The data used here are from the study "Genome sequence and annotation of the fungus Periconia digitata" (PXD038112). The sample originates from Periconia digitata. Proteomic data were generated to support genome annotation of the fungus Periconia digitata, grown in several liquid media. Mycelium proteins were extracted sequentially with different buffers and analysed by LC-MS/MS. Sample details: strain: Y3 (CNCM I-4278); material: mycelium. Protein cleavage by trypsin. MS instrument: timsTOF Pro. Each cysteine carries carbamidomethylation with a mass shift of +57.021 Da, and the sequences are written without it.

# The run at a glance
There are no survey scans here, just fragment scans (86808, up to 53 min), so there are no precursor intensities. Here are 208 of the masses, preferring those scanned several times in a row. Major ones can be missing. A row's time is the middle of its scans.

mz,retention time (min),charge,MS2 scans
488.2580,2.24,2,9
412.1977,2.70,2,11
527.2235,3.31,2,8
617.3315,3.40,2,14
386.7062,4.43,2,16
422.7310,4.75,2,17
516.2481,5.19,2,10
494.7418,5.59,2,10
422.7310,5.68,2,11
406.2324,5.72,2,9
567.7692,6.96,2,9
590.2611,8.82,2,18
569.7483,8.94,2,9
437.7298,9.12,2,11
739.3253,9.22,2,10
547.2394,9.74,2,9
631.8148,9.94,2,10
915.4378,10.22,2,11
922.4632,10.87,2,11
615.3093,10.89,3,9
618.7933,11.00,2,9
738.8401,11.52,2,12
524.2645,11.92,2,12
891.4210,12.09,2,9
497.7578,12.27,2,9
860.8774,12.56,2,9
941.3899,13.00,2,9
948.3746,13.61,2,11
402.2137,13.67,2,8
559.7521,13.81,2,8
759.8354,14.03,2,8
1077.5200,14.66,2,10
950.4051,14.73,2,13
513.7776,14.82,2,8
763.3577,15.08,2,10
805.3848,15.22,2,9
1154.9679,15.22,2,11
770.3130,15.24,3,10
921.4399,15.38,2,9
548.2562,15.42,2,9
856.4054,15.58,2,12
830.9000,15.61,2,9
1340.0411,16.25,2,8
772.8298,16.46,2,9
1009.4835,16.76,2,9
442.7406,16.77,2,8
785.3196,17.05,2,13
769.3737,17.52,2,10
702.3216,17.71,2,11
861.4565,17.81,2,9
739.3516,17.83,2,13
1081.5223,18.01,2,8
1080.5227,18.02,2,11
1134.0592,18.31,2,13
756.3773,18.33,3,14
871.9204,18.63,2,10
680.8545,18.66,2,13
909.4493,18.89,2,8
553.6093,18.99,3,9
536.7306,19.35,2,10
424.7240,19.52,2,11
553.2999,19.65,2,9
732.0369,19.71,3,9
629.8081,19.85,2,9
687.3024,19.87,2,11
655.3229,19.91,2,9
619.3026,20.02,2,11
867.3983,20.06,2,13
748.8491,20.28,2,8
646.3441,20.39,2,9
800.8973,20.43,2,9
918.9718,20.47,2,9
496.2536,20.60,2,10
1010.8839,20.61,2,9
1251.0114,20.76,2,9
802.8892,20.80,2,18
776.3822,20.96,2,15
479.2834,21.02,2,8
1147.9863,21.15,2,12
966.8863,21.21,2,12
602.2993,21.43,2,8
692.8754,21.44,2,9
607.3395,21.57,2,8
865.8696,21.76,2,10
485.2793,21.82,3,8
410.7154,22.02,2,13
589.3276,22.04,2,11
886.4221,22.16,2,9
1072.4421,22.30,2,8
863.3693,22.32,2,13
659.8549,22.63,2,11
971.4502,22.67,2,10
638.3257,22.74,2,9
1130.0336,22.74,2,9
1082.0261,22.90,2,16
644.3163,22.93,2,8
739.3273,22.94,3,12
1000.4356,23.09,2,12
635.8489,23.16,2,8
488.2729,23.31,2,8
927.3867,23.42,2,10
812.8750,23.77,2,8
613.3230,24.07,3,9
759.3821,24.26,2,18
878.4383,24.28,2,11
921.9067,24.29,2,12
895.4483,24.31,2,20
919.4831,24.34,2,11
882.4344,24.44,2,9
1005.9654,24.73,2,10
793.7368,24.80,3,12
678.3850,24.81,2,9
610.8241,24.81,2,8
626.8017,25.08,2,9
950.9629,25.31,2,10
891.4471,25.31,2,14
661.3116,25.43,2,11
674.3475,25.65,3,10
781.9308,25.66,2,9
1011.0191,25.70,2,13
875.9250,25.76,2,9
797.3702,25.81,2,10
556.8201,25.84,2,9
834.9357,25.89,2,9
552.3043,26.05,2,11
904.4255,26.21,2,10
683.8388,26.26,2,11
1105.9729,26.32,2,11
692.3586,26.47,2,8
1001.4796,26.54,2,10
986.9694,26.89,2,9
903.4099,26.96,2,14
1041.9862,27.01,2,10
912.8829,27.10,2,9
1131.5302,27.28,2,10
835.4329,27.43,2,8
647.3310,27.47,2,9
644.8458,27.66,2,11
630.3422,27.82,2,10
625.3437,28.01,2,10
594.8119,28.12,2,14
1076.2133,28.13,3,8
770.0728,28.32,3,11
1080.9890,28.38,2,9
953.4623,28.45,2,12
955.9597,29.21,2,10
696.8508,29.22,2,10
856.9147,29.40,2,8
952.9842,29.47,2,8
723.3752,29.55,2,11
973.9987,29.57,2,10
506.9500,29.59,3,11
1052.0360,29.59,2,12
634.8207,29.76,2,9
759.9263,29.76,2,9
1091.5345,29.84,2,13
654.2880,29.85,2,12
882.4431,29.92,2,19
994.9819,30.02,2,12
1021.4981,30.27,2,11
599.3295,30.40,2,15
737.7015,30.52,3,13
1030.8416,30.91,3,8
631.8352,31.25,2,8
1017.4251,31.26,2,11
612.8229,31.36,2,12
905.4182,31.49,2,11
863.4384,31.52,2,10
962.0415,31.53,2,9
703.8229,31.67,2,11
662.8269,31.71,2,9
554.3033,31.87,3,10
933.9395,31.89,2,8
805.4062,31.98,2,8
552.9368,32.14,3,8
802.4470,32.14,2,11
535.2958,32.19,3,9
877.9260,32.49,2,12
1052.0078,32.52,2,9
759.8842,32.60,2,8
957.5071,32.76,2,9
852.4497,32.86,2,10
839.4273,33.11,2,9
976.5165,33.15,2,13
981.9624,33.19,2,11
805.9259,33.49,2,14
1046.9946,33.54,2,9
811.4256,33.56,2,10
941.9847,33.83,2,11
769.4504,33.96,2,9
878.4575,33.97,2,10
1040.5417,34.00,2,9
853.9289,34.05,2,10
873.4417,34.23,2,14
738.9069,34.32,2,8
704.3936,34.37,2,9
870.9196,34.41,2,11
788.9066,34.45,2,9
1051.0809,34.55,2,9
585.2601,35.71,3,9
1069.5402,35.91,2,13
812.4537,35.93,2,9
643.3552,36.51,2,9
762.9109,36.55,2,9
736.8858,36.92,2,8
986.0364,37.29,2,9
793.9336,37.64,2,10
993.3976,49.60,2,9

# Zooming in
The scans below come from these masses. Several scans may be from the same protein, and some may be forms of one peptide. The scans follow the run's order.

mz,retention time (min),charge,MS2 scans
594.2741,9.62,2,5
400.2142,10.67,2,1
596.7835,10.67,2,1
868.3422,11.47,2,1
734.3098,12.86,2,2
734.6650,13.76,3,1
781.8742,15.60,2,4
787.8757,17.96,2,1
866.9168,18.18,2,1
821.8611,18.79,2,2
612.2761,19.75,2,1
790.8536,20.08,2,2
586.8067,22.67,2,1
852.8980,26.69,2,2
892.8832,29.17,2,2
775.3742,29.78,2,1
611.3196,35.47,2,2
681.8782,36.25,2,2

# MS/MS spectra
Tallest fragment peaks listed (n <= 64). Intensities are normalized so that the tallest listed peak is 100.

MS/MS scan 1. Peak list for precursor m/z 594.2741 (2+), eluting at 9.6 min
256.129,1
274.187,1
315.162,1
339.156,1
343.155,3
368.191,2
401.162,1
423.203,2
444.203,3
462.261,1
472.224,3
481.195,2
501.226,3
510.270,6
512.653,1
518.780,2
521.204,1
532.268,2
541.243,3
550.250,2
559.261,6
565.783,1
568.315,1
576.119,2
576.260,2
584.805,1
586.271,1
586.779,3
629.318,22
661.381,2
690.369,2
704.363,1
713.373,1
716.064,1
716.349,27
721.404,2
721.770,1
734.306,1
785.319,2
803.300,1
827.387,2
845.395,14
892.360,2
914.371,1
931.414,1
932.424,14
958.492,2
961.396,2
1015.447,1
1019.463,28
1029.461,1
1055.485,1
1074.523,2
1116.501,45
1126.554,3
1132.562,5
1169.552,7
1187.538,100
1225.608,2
Labelled peaks: 274.187 [y(2)]; 532.268 [y(4)]; 629.318 [y(5)]; 315.162 [y(5)^2]; 716.349 [y(6)]; 845.395 [y(7)]; 423.203 [y(7)^2]; 932.424 [y(8)]; 1019.463 [y(9)]; 1116.501 [y(10)]; 256.129 [b(3)]; 343.155 [b(4)]; 785.319 [b(8)]; 914.371 [b(9)]; 827.387 [y(7)-H2O]; 501.226 [y(9)-H2O^2]; 550.250 [y(10)-NH3^2]; 1187.538 [precursor]; 401.162 [PSSE internal]
Best candidate: APSSESPEEVR (0.99)
Protein: Extragenic suppressor of kinetochore protein 1 (PDIGIT_LOCUS3482, A0A9W4XJ64)

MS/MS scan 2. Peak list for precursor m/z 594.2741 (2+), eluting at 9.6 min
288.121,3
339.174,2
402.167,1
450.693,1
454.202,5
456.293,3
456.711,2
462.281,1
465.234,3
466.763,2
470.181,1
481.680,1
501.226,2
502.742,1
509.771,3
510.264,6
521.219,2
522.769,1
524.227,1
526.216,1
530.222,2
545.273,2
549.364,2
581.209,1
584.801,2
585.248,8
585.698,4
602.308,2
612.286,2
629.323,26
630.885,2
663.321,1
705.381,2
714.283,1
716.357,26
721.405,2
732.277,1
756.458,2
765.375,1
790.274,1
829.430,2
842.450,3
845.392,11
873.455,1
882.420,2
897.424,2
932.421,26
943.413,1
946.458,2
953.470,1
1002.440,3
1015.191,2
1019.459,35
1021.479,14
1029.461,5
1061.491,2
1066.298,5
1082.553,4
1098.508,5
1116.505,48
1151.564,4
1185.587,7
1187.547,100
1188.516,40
Same precursor as scan 1 and at about the same time. The peaks in common include that scan's y(5), y(6), y(7), y(8), y(9) and y(10).
Labelled peaks: 629.323 [y(5)]; 716.357 [y(6)]; 845.392 [y(7)]; 932.421 [y(8)]; 1019.459 [y(9)]; 1116.505 [y(10)]; 612.286 [y(5)-NH3]; 1002.440 [y(9)-NH3]; 501.226 [y(9)-H2O^2]; 1098.508 [y(10)-H2O]; 1187.547 [precursor]; 585.248 [PSSESP internal]
Best candidate: APSSESPEEVR (0.99)
Protein: Extragenic suppressor of kinetochore protein 1 (PDIGIT_LOCUS3482, A0A9W4XJ64)

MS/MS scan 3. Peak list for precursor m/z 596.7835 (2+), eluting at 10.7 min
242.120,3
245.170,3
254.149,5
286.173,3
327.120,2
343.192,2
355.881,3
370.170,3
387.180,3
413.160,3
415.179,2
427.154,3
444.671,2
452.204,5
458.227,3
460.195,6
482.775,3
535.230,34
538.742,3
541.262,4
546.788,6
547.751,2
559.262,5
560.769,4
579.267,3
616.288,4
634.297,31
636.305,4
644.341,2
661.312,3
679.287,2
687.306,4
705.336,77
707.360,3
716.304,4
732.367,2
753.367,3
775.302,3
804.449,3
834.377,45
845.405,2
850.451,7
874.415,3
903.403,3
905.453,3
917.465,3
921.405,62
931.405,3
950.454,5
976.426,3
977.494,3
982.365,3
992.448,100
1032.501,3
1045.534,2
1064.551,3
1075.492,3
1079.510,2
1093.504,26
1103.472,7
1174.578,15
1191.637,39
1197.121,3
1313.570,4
Labelled peaks: 535.230 [y(5)]; 634.297 [y(6)]; 705.336 [y(7)]; 834.377 [y(8)]; 921.405 [y(9)]; 992.448 [y(10)]; 1093.504 [y(11)]; 559.262 [b(6)]; 616.288 [y(6)-H2O]; 903.403 [y(9)-H2O]; 452.204 [y(9)-H2O^2]; 1075.492 [y(11)-H2O]; 538.742 [y(11)-NH3^2]; 254.149 [b(3)-H2O]; 541.262 [b(6)-H2O]
Best candidate: VTASEAVSDDAK (0.99)
Protein: Extragenic suppressor of kinetochore protein 1 (PDIGIT_LOCUS3482, A0A9W4XJ64)

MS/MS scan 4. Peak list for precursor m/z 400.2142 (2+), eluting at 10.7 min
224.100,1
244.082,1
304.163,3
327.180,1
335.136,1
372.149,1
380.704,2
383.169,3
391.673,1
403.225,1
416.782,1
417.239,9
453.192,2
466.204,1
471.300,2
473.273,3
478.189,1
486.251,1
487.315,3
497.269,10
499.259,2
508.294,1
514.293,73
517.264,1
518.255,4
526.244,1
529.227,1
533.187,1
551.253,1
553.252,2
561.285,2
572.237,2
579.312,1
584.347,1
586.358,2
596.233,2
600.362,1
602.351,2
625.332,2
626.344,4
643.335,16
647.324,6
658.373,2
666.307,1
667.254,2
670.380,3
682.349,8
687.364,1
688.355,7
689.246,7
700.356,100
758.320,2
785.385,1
Labelled peaks: 417.239 [y(3)]; 514.293 [y(4)]; 643.335 [y(5)]; 700.356 [y(6)]; 497.269 [y(4)-NH3]; 682.349 [y(6)-H2O]
Best candidate: VGEPLER (0.98)
Protein: Extragenic suppressor of kinetochore protein 1 (PDIGIT_LOCUS3482, A0A9W4XJ64)

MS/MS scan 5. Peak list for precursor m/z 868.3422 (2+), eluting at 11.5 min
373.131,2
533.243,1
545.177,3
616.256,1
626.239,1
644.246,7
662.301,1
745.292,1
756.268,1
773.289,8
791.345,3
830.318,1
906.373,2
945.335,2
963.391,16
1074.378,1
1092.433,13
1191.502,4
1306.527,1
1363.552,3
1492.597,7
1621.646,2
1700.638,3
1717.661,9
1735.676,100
Labelled peaks: 662.301 [y(5)]; 791.345 [y(6)]; 906.373 [y(7)]; 963.391 [y(8)]; 1092.433 [y(9)]; 1191.502 [y(10)]; 1306.527 [y(11)]; 1363.552 [y(12)]; 1492.597 [y(13)]; 373.131 [b(3)]; 545.177 [b(5)]; 644.246 [b(6)]; 773.289 [b(7)]; 830.318 [b(8)]; 945.335 [b(9)]; 1074.378 [b(10)]; 626.239 [b(6)-H2O]; 756.268 [b(7)-NH3]; 616.256 [a(6)]; 745.292 [a(7)]; 1735.676 [precursor]
Best candidate: DQEGDVEGDEETQER (0.99)
Protein: Extragenic suppressor of kinetochore protein 1 (PDIGIT_LOCUS3482, A0A9W4XJ64)

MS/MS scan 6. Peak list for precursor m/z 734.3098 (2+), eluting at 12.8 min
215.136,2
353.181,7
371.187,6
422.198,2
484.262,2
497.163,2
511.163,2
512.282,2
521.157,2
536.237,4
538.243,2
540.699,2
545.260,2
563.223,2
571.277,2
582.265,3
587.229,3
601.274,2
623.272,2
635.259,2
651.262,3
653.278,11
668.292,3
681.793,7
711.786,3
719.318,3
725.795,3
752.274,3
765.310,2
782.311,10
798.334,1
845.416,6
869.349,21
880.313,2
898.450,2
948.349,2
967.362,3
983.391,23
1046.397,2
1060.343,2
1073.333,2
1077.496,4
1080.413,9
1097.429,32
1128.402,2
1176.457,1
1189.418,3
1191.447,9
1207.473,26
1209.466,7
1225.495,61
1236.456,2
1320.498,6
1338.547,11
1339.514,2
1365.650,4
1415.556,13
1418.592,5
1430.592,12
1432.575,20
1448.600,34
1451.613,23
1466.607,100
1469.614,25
Labelled peaks: 538.243 [y(4)]; 653.278 [y(5)]; 782.311 [y(6)]; 869.349 [y(7)]; 983.391 [y(8)]; 1097.429 [y(9)]; 1225.495 [y(10)]; 1338.547 [y(11)]; 371.187 [b(3)]; 635.259 [y(5)-H2O]; 1080.413 [y(9)-NH3]; 540.699 [y(9)-NH3^2]; 1207.473 [y(10)-H2O]; 353.181 [b(3)-H2O]; 668.292 [b(6)-H2O]; 798.334 [b(7)-NH3]; 215.136 [a(2)]; 725.795 [precursor-NH3^2]
Best candidate: EIQNNSEDDFEK (0.99)
Protein: Extragenic suppressor of kinetochore protein 1 (PDIGIT_LOCUS3482, A0A9W4XJ64)

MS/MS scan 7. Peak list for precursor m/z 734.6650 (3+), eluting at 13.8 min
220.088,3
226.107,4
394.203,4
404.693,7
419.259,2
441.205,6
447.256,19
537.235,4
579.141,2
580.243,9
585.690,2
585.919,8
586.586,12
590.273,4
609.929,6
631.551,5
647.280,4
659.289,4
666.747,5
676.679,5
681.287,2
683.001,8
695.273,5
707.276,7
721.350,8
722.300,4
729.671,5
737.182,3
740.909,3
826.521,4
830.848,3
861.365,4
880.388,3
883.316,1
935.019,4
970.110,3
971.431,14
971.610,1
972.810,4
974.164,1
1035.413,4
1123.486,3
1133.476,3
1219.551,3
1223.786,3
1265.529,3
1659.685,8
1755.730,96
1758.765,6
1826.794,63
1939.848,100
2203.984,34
Labelled peaks: 1035.413 [y(10)]; 722.300 [y(14)^2]; 1755.730 [y(17)]; 1826.794 [y(18)]; 1939.848 [y(19)]; 447.256 [b(4)]; 971.431 [b(19)^2]; 659.289 [y(7)-NH3]; 419.259 [a(4)]; 537.235 [PQSSH internal]
Best candidate: YVIAPQSSHSPDEDAAGESNK (0.90)
Protein: Extragenic suppressor of kinetochore protein 1 (PDIGIT_LOCUS3482, A0A9W4XJ64)

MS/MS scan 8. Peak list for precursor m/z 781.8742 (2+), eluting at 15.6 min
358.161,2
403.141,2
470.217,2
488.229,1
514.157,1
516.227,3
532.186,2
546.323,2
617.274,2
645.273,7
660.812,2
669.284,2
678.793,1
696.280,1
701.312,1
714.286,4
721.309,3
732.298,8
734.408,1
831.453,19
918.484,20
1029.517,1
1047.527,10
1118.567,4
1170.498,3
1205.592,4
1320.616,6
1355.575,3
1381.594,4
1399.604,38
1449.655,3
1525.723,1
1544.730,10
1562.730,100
Labelled peaks: 546.323 [y(6)]; 734.408 [y(8)]; 831.453 [y(9)]; 918.484 [y(10)]; 1047.527 [y(11)]; 1118.567 [y(12)]; 1205.592 [y(13)]; 1320.616 [y(14)]; 660.812 [y(14)^2]; 1449.655 [y(15)]; 358.161 [b(3)]; 516.227 [b(5)]; 645.273 [b(6)]; 732.298 [b(7)]; 1029.517 [y(11)-H2O]; 714.286 [b(7)-H2O]; 488.229 [a(5)]; 617.274 [a(6)]; 403.141 [EDSA internal]
Best candidate: IEDSAESPTSAGLSAK (0.99)
Protein: Extragenic suppressor of kinetochore protein 1 (PDIGIT_LOCUS3482, A0A9W4XJ64)

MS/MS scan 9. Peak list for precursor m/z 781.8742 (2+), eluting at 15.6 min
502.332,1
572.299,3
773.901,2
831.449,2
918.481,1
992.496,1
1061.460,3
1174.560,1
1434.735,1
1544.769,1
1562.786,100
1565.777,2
Labelled peaks: 831.449 [y(9)]; 918.481 [y(10)]
Best candidate: IEDSAESPTSAGLSAK (0.60)
Protein: Extragenic suppressor of kinetochore protein 1 (PDIGIT_LOCUS3482, A0A9W4XJ64), if the peptide is right

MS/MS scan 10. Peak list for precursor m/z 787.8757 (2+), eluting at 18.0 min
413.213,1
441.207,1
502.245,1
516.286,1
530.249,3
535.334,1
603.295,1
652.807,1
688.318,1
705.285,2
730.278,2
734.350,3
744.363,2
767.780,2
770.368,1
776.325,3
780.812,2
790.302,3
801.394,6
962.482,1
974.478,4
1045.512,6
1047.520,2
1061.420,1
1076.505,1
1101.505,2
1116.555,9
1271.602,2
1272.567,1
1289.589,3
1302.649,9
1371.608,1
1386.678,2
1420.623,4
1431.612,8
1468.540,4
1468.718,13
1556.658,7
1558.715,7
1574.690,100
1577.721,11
Labelled peaks: 974.478 [y(9)]; 1045.512 [y(10)]; 1116.555 [y(11)]; 1386.678 [y(15)]; 744.363 [y(16)^2]; 530.249 [b(7)]; 1272.567 [b(14)]; 441.207 [b(6)-H2O]
Best candidate: STGGGVAANDEAEIVGK (0.90)
Protein: Extragenic suppressor of kinetochore protein 1 (PDIGIT_LOCUS3482, A0A9W4XJ64)

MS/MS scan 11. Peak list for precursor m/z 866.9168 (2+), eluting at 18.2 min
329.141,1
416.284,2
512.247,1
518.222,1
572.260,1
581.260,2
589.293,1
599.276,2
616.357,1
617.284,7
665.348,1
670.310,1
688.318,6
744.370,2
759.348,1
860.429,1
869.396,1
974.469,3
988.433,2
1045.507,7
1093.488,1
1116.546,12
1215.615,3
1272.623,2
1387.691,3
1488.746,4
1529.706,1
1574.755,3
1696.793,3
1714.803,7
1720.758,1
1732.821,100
Relative to scan 10, this peptide measures about 158.08 Da heavier. The peaks in common include scan 10's y(9), y(10), y(11) and y(16)^2. Moved by the same mass: that scan's b(7) to 688.318 (b(9) here).
Labelled peaks: 416.284 [y(4)]; 616.357 [y(6)]; 860.429 [y(8)]; 974.469 [y(9)]; 1045.507 [y(10)]; 1116.546 [y(11)]; 1215.615 [y(12)]; 1272.623 [y(13)]; 665.348 [y(14)^2]; 744.370 [y(16)^2]; 1574.755 [y(17)]; 518.222 [b(7)]; 617.284 [b(8)]; 688.318 [b(9)]; 759.348 [b(10)]; 988.433 [b(12)]; 1529.706 [b(17)]; 329.141 [b(4)-H2O]; 599.276 [b(8)-H2O]; 670.310 [b(9)-H2O]; 589.293 [a(8)]; 1732.821 [precursor]
Best candidate: ASSTGGGVAANDEAEIVGK (0.99)
Protein: Extragenic suppressor of kinetochore protein 1 (PDIGIT_LOCUS3482, A0A9W4XJ64)

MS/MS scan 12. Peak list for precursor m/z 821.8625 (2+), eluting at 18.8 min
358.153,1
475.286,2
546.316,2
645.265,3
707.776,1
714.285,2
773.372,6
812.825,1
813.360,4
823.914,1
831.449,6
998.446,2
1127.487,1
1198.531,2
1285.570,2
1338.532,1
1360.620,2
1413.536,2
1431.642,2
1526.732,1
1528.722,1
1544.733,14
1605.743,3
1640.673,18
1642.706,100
Relative to scan 8, this peptide measures about 79.98 Da heavier. Shared peaks include that scan's b(3), b(6), y(6) and y(9). Shifted by that mass: scan 8's y(10) to 998.446, y(11) to 1127.487, y(12) to 1198.531, y(13) to 1285.570.
Labelled peaks: 475.286 [y(5)]; 546.316 [y(6)]; 831.449 [y(9)]; 998.446 [y(10)]; 1127.487 [y(11)]; 1198.531 [y(12)]; 1285.570 [y(13)]; 358.153 [b(3)]; 645.265 [b(6)]; 1338.532 [b(13)]; 1431.642 [y(15)-H3PO4]; 714.285 [b(7)-H3PO4]; 1642.706 [precursor]
Best candidate: IEDSAES(ph)PTSAGLSAK (0.99)
Protein: Extragenic suppressor of kinetochore protein 1 (PDIGIT_LOCUS3482, A0A9W4XJ64)

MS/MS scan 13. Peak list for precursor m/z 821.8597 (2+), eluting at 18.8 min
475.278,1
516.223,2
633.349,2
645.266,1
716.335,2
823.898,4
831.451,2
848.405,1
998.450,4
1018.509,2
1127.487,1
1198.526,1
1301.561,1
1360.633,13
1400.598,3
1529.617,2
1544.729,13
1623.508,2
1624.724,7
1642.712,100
Same precursor as scan 12 and at about the same time. The peaks in common include scan 12's b(6), y(5), y(9), y(10), y(11) and y(12).
Labelled peaks: 475.278 [y(5)]; 633.349 [y(7)]; 831.451 [y(9)]; 998.450 [y(10)]; 1127.487 [y(11)]; 1198.526 [y(12)]; 1400.598 [y(14)]; 1529.617 [y(15)]; 516.223 [b(5)]; 645.266 [b(6)]; 716.335 [y(15)-H3PO4^2]; 1642.712 [precursor]
Best candidate: IEDSAES(ph)PTSAGLSAK (0.90)
Protein: Extragenic suppressor of kinetochore protein 1 (PDIGIT_LOCUS3482, A0A9W4XJ64)

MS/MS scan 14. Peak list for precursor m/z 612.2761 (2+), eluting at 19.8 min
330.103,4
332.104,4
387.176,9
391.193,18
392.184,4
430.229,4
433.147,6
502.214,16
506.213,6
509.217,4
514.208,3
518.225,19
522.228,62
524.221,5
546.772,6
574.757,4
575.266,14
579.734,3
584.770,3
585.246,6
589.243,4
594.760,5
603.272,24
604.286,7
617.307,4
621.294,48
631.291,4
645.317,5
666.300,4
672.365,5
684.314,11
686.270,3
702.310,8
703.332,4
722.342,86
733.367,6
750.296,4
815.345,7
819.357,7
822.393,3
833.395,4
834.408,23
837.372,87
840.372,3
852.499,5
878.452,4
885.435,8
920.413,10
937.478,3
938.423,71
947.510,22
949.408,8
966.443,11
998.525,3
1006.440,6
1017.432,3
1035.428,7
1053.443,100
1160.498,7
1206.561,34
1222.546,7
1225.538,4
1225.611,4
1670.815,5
Labelled peaks: 391.193 [y(3)]; 522.228 [y(4)]; 621.294 [y(5)]; 722.342 [y(6)]; 837.372 [y(7)]; 938.423 [y(8)]; 1053.443 [y(9)]; 502.214 [b(5)]; 603.272 [b(6)]; 920.413 [b(9)]; 604.286 [y(5)-NH3]; 819.357 [y(7)-H2O]; 1035.428 [y(9)-H2O]; 518.225 [y(9)-H2O^2]; 574.757 [y(10)-H2O^2]; 575.266 [y(10)-NH3^2]; 585.246 [b(6)-H2O]; 684.314 [b(7)-H2O]; 815.345 [b(8)-H2O]
Best candidate: GLDTDTVMSER (0.99)
Protein: Extragenic suppressor of kinetochore protein 1 (PDIGIT_LOCUS3482, A0A9W4XJ64)

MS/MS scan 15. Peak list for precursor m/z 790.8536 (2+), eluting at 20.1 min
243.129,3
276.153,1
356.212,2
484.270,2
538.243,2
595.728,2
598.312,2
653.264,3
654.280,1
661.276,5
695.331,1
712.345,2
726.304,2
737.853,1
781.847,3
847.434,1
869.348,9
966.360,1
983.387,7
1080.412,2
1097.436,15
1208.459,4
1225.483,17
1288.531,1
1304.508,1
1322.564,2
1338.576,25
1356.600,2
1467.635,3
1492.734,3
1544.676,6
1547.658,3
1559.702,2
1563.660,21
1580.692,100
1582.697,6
Against scan 6, this peptide measures about 113.09 Da heavier. Shared peaks include that scan's y(4), y(5), y(7), y(8), y(9), y(10) and y(11). Shifted by that mass: that scan's b(3) to 484.270 (b(4) here).
Labelled peaks: 276.153 [y(2)]; 538.243 [y(4)]; 653.264 [y(5)]; 869.348 [y(7)]; 983.387 [y(8)]; 1097.436 [y(9)]; 1225.483 [y(10)]; 1338.576 [y(11)]; 1467.635 [y(12)]; 243.129 [b(2)]; 356.212 [b(3)]; 484.270 [b(4)]; 598.312 [b(5)]; 712.345 [b(6)]; 966.360 [y(8)-NH3]; 1080.412 [y(9)-NH3]; 1208.459 [y(10)-NH3]; 661.276 [y(11)-NH3^2]; 695.331 [b(6)-NH3]; 1288.531 [b(11)-NH3]; 781.847 [precursor-H2O^2]; 1580.692 [precursor]
Best candidate: LEIQNNSEDDFEK (0.99)
Protein: Extragenic suppressor of kinetochore protein 1 (PDIGIT_LOCUS3482, A0A9W4XJ64)

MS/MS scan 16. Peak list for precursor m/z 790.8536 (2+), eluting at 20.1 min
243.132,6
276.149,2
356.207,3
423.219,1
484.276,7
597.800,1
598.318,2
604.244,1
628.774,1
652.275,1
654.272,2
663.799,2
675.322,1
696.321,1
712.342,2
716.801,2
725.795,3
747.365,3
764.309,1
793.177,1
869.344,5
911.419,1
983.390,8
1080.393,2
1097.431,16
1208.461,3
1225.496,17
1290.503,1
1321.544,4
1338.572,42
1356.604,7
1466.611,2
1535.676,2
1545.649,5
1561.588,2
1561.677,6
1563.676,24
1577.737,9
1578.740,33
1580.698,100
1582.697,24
Same precursor as scan 15 and at about the same time. Shared peaks include that scan's b(4), b(5), y(2), y(7), y(8), y(9), y(10) and y(11).
Labelled peaks: 276.149 [y(2)]; 423.219 [y(3)]; 869.344 [y(7)]; 983.390 [y(8)]; 1097.431 [y(9)]; 1225.496 [y(10)]; 1338.572 [y(11)]; 243.132 [b(2)]; 484.276 [b(4)]; 598.318 [b(5)]; 764.309 [y(6)-H2O]; 1080.393 [y(9)-NH3]; 1208.461 [y(10)-NH3]; 604.244 [y(10)-H2O^2]; 1321.544 [y(11)-NH3]; 725.795 [y(12)-NH3^2]; 911.419 [b(8)-NH3]; 1580.698 [precursor]
Best candidate: LEIQNNSEDDFEK (0.99)
Protein: Extragenic suppressor of kinetochore protein 1 (PDIGIT_LOCUS3482, A0A9W4XJ64)

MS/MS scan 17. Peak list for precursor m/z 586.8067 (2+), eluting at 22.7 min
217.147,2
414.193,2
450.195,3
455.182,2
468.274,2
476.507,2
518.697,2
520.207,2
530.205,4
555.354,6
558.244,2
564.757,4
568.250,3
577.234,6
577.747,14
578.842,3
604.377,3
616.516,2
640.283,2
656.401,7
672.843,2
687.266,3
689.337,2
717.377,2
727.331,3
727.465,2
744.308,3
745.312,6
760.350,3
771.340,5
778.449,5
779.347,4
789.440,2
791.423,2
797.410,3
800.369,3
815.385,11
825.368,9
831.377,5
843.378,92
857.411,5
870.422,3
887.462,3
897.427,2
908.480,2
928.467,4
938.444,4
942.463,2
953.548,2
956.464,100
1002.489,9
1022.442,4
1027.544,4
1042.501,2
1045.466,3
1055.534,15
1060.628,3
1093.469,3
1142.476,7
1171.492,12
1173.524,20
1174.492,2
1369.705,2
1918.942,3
Labelled peaks: 558.244 [b(5)]; 744.308 [b(7)]; 843.378 [b(8)]; 956.464 [b(9)]; 1055.534 [b(10)]; 825.368 [b(8)-H2O]; 938.444 [b(9)-H2O]; 815.385 [a(8)]; 928.467 [a(9)]
Best candidate: GKQDEEGVIVV (0.98)
Protein: Extragenic suppressor of kinetochore protein 1 (PDIGIT_LOCUS3482, A0A9W4XJ64)

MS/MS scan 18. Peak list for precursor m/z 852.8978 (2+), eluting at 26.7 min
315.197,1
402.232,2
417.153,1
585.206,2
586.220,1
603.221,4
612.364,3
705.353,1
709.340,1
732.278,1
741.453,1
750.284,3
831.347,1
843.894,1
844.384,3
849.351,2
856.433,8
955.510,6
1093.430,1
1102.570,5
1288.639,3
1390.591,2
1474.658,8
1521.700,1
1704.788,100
Labelled peaks: 315.197 [y(3)]; 402.232 [y(4)]; 612.364 [y(6)]; 856.433 [y(8)]; 955.510 [y(9)]; 1102.570 [y(10)]; 1288.639 [y(12)]; 709.340 [y(13)^2]; 417.153 [b(4)]; 603.221 [b(6)]; 750.284 [b(7)]; 849.351 [b(8)]; 1093.430 [b(10)]; 1390.591 [b(13)]; 585.206 [b(6)-H2O]; 732.278 [b(7)-H2O]; 831.347 [b(8)-H2O]; 843.894 [precursor-H2O^2]; 844.384 [precursor-NH3^2]; 1704.788 [precursor]
Best candidate: TEGEGEFVDEPLSPAK (0.99)
Protein: Extragenic suppressor of kinetochore protein 1 (PDIGIT_LOCUS3482, A0A9W4XJ64)

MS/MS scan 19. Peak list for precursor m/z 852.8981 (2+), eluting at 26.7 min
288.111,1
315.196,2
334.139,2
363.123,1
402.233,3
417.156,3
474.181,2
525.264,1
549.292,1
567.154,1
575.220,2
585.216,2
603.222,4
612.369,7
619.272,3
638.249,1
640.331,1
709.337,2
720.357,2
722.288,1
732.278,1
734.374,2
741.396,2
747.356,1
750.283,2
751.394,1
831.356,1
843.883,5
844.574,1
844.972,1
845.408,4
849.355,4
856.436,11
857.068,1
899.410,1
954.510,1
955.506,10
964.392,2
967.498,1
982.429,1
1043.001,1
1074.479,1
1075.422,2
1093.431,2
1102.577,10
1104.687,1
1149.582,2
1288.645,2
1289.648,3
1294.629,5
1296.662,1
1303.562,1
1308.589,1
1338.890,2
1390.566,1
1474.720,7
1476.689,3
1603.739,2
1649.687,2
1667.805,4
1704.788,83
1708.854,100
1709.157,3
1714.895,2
The same precursor as scan 18 and at about the same time. Recurring here: that scan's b(10), y(4), y(6), y(8), y(9), y(10), y(12) and y(13)^2.
Labelled peaks: 402.233 [y(4)]; 612.369 [y(6)]; 856.436 [y(8)]; 955.506 [y(9)]; 1102.577 [y(10)]; 1288.645 [y(12)]; 709.337 [y(13)^2]; 1474.720 [y(14)]; 1603.739 [y(15)]; 417.156 [b(4)]; 474.181 [b(5)]; 603.222 [b(6)]; 750.283 [b(7)]; 849.355 [b(8)]; 964.392 [b(9)]; 1093.431 [b(10)]; 1303.562 [b(12)]; 585.216 [b(6)-H2O]; 732.278 [b(7)-H2O]; 831.356 [b(8)-H2O]; 1075.422 [b(10)-H2O]; 843.883 [precursor-H2O^2]; 1704.788 [precursor]; 334.139 [GEF internal]; 1289.648 [y(12) M+1]
Best candidate: TEGEGEFVDEPLSPAK (0.99)
Protein: Extragenic suppressor of kinetochore protein 1 (PDIGIT_LOCUS3482, A0A9W4XJ64)

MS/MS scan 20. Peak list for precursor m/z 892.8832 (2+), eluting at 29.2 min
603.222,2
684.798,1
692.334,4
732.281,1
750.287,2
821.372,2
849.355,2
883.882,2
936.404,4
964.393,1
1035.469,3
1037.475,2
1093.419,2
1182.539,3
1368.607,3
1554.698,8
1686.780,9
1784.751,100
Against scan 19, the neutral mass is about 79.97 Da heavier. Recurring here: scan 19's b(6), b(7), b(8), b(9) and b(10). Shifted by that mass: scan 19's y(6) to 692.334, y(8) to 936.404, y(9) to 1035.469, y(10) to 1182.539, y(12) to 1368.607.
Labelled peaks: 692.334 [y(6)]; 821.372 [y(7)]; 936.404 [y(8)]; 1035.469 [y(9)]; 1182.539 [y(10)]; 1368.607 [y(12)]; 684.798 [y(12)^2]; 603.222 [b(6)]; 750.287 [b(7)]; 849.355 [b(8)]; 964.393 [b(9)]; 1093.419 [b(10)]; 732.281 [b(7)-H2O]; 883.882 [precursor-H2O^2]; 1784.751 [precursor]
Best candidate: TEGEGEFVDEPLS(ph)PAK (0.85)
Protein: Extragenic suppressor of kinetochore protein 1 (PDIGIT_LOCUS3482, A0A9W4XJ64)

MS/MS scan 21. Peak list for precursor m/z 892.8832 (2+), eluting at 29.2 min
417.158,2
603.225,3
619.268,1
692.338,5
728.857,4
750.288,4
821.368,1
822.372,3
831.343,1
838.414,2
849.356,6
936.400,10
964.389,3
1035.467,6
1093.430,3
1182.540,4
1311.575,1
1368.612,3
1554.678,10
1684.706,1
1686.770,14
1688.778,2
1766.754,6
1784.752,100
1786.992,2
Same precursor as scan 20 and at about the same time. Recurring here: that scan's b(9), b(10), y(6), y(7), y(8), y(9), y(10) and y(12).
Labelled peaks: 692.338 [y(6)]; 821.368 [y(7)]; 936.400 [y(8)]; 1035.467 [y(9)]; 1182.540 [y(10)]; 1311.575 [y(11)]; 1368.612 [y(12)]; 1554.678 [y(14)]; 417.158 [b(4)]; 603.225 [b(6)]; 750.288 [b(7)]; 849.356 [b(8)]; 964.389 [b(9)]; 1093.430 [b(10)]; 838.414 [y(8)-H3PO4]; 728.857 [y(14)-H3PO4^2]; 831.343 [b(8)-H2O]; 1784.752 [precursor]
Best candidate: TEGEGEFVDEPLS(ph)PAK (0.90)
Protein: Extragenic suppressor of kinetochore protein 1 (PDIGIT_LOCUS3482, A0A9W4XJ64)

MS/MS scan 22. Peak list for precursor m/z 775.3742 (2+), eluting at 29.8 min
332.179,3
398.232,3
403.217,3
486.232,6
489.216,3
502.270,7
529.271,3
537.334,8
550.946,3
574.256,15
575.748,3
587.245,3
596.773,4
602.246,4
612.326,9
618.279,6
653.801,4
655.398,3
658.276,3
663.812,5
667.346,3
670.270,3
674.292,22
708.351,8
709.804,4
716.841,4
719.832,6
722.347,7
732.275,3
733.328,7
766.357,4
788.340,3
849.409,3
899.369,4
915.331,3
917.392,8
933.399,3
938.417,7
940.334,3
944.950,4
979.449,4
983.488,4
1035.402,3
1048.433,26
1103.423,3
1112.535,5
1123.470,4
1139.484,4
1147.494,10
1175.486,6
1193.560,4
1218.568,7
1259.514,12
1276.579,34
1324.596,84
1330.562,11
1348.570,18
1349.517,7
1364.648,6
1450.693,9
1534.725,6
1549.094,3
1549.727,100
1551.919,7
Labelled peaks: 722.347 [y(6)]; 938.417 [y(8)]; 1450.693 [y(14)]; 612.326 [b(7)]; 716.841 [y(14)-H2O^2]
Best candidate: VGGLGLDTDTVMSER (0.60)
Protein: Extragenic suppressor of kinetochore protein 1 (PDIGIT_LOCUS3482, A0A9W4XJ64), if the peptide is right

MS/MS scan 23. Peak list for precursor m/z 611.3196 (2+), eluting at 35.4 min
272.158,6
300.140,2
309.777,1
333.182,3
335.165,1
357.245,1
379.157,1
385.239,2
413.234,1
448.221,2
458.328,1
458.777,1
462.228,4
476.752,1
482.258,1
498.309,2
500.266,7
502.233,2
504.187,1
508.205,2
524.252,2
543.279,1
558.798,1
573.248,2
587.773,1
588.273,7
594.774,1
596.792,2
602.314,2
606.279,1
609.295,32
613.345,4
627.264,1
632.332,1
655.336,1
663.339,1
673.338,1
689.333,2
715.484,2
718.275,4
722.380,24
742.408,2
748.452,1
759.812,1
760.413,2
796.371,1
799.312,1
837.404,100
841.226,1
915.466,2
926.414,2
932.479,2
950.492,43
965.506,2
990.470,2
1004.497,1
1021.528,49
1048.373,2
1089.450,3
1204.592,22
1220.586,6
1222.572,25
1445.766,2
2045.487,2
Labelled peaks: 333.182 [y(3)]; 462.228 [y(4)]; 609.295 [y(5)]; 722.380 [y(6)]; 837.404 [y(7)]; 950.492 [y(8)]; 1021.528 [y(9)]; 272.158 [b(3)]; 385.239 [b(4)]; 500.266 [b(5)]; 613.345 [b(6)]; 760.413 [b(7)]; 932.479 [y(8)-H2O]; 1004.497 [y(9)-NH3]; 558.798 [y(10)-H2O^2]; 482.258 [b(5)-H2O]; 742.408 [b(7)-H2O]; 357.245 [a(4)]; 602.314 [precursor-H2O^2]; 413.234 [LAID internal]
Best candidate: SLAIDLFETGR (0.99)
Protein: Extragenic suppressor of kinetochore protein 1 (PDIGIT_LOCUS3482, A0A9W4XJ64)

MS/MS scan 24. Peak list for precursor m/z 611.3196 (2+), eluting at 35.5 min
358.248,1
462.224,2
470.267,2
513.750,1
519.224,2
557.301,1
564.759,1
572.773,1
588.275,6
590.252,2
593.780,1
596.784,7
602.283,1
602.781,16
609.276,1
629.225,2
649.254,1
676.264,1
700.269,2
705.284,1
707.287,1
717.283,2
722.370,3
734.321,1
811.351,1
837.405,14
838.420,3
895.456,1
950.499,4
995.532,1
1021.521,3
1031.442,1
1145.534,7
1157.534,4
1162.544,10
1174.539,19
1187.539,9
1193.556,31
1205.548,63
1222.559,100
The same precursor as scan 23 and at about the same time. The peaks in common include that scan's y(4), y(6), y(7), y(8) and y(9).
Labelled peaks: 462.224 [y(4)]; 722.370 [y(6)]; 837.405 [y(7)]; 950.499 [y(8)]; 1021.521 [y(9)]
Best candidate: SLAIDLFETGR (0.90)
Protein: Extragenic suppressor of kinetochore protein 1 (PDIGIT_LOCUS3482, A0A9W4XJ64)

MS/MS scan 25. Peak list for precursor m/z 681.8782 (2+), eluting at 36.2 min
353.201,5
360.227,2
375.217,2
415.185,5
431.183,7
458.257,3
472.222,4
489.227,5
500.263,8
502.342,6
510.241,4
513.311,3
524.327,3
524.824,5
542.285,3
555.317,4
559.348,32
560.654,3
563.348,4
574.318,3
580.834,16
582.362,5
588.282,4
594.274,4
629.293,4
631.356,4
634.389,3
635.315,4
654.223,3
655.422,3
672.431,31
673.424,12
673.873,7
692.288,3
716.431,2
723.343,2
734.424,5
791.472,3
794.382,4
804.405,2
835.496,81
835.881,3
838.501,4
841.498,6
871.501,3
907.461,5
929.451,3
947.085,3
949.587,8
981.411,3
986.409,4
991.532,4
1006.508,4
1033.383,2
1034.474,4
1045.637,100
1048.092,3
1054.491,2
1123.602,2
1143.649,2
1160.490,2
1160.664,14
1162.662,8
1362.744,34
Labelled peaks: 502.342 [y(4)]; 559.348 [y(5)]; 672.431 [y(6)]; 835.496 [y(7)]; 1045.637 [y(9)]; 1160.664 [y(10)]; 580.834 [y(10)^2]; 631.356 [y(11)^2]; 415.185 [b(4)]; 804.405 [b(7)]; 655.422 [y(6)-NH3]; 1143.649 [y(10)-NH3]
Best candidate: TTDPIYLGTLLR (0.99)
Protein: Extragenic suppressor of kinetochore protein 1 (PDIGIT_LOCUS3482, A0A9W4XJ64)

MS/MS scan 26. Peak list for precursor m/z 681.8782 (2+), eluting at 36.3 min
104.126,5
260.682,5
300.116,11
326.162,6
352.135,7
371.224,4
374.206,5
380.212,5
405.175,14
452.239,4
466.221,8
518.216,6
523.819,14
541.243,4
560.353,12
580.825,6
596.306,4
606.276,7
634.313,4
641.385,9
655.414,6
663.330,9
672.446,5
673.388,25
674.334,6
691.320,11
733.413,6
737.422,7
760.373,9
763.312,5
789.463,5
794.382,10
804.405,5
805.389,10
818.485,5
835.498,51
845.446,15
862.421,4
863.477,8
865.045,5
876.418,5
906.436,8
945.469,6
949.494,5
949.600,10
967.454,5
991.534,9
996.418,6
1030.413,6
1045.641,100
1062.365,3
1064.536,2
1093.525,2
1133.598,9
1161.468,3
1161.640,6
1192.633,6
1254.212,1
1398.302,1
The same precursor as scan 25 and at about the same time. Shared peaks include scan 25's b(7), y(6), y(7), y(9) and y(10)^2.
Labelled peaks: 672.446 [y(6)]; 835.498 [y(7)]; 1045.641 [y(9)]; 580.825 [y(10)^2]; 691.320 [b(6)]; 804.405 [b(7)]; 655.414 [y(6)-NH3]; 818.485 [y(7)-NH3]; 300.116 [b(3)-H2O]; 663.330 [a(6)]; 374.206 [PIY internal]
Best candidate: TTDPIYLGTLLR (0.90)
Protein: Extragenic suppressor of kinetochore protein 1 (PDIGIT_LOCUS3482, A0A9W4XJ64)

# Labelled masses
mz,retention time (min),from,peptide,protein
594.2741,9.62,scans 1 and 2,APSSESPEEVR,Extragenic suppressor of kinetochore protein 1 (A0A9W4XJ64)
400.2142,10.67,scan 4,VGEPLER,Extragenic suppressor of kinetochore protein 1 (A0A9W4XJ64)
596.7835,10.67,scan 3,VTASEAVSDDAK,Extragenic suppressor of kinetochore protein 1 (A0A9W4XJ64)
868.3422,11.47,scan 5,DQEGDVEGDEETQER,Extragenic suppressor of kinetochore protein 1 (A0A9W4XJ64)
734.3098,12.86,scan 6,EIQNNSEDDFEK,Extragenic suppressor of kinetochore protein 1 (A0A9W4XJ64)
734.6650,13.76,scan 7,YVIAPQSSHSPDEDAAGESNK,Extragenic suppressor of kinetochore protein 1 (A0A9W4XJ64)
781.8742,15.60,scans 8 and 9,IEDSAESPTSAGLSAK,Extragenic suppressor of kinetochore protein 1 (A0A9W4XJ64)
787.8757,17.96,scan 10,STGGGVAANDEAEIVGK,Extragenic suppressor of kinetochore protein 1 (A0A9W4XJ64)
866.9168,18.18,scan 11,ASSTGGGVAANDEAEIVGK,Extragenic suppressor of kinetochore protein 1 (A0A9W4XJ64)
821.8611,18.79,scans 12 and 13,IEDSAES(ph)PTSAGLSAK,Extragenic suppressor of kinetochore protein 1 (A0A9W4XJ64)
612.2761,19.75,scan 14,GLDTDTVMSER,Extragenic suppressor of kinetochore protein 1 (A0A9W4XJ64)
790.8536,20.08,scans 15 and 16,LEIQNNSEDDFEK,Extragenic suppressor of kinetochore protein 1 (A0A9W4XJ64)
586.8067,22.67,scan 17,GKQDEEGVIVV,Extragenic suppressor of kinetochore protein 1 (A0A9W4XJ64)
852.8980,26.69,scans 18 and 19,TEGEGEFVDEPLSPAK,Extragenic suppressor of kinetochore protein 1 (A0A9W4XJ64)
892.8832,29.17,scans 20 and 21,TEGEGEFVDEPLS(ph)PAK,Extragenic suppressor of kinetochore protein 1 (A0A9W4XJ64)
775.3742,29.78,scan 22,VGGLGLDTDTVMSER (uncertain),"Extragenic suppressor of kinetochore protein 1 (A0A9W4XJ64), if the peptide is right"
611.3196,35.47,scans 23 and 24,SLAIDLFETGR,Extragenic suppressor of kinetochore protein 1 (A0A9W4XJ64)
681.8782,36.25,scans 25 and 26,TTDPIYLGTLLR,Extragenic suppressor of kinetochore protein 1 (A0A9W4XJ64)

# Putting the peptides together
- Scans 1, 2, 3, 4, 5, 6, 7, 8, 10, 11, 12, 13, 14, 15, 16, 17, 18, 19, 20, 21, 23, 24, 25 and 26: 15 peptides of Extragenic suppressor of kinetochore protein 1 (PDIGIT_LOCUS3482, A0A9W4XJ64). These scans cover residues 61-81, 330-341, 458-468, 470-494, 501-507, 517-532, 545-560, 565-575, 743-753, 966-980, 1016-1034 and 1053-1063 of its 1063 residues. Scans 9 and 22 may belong here too.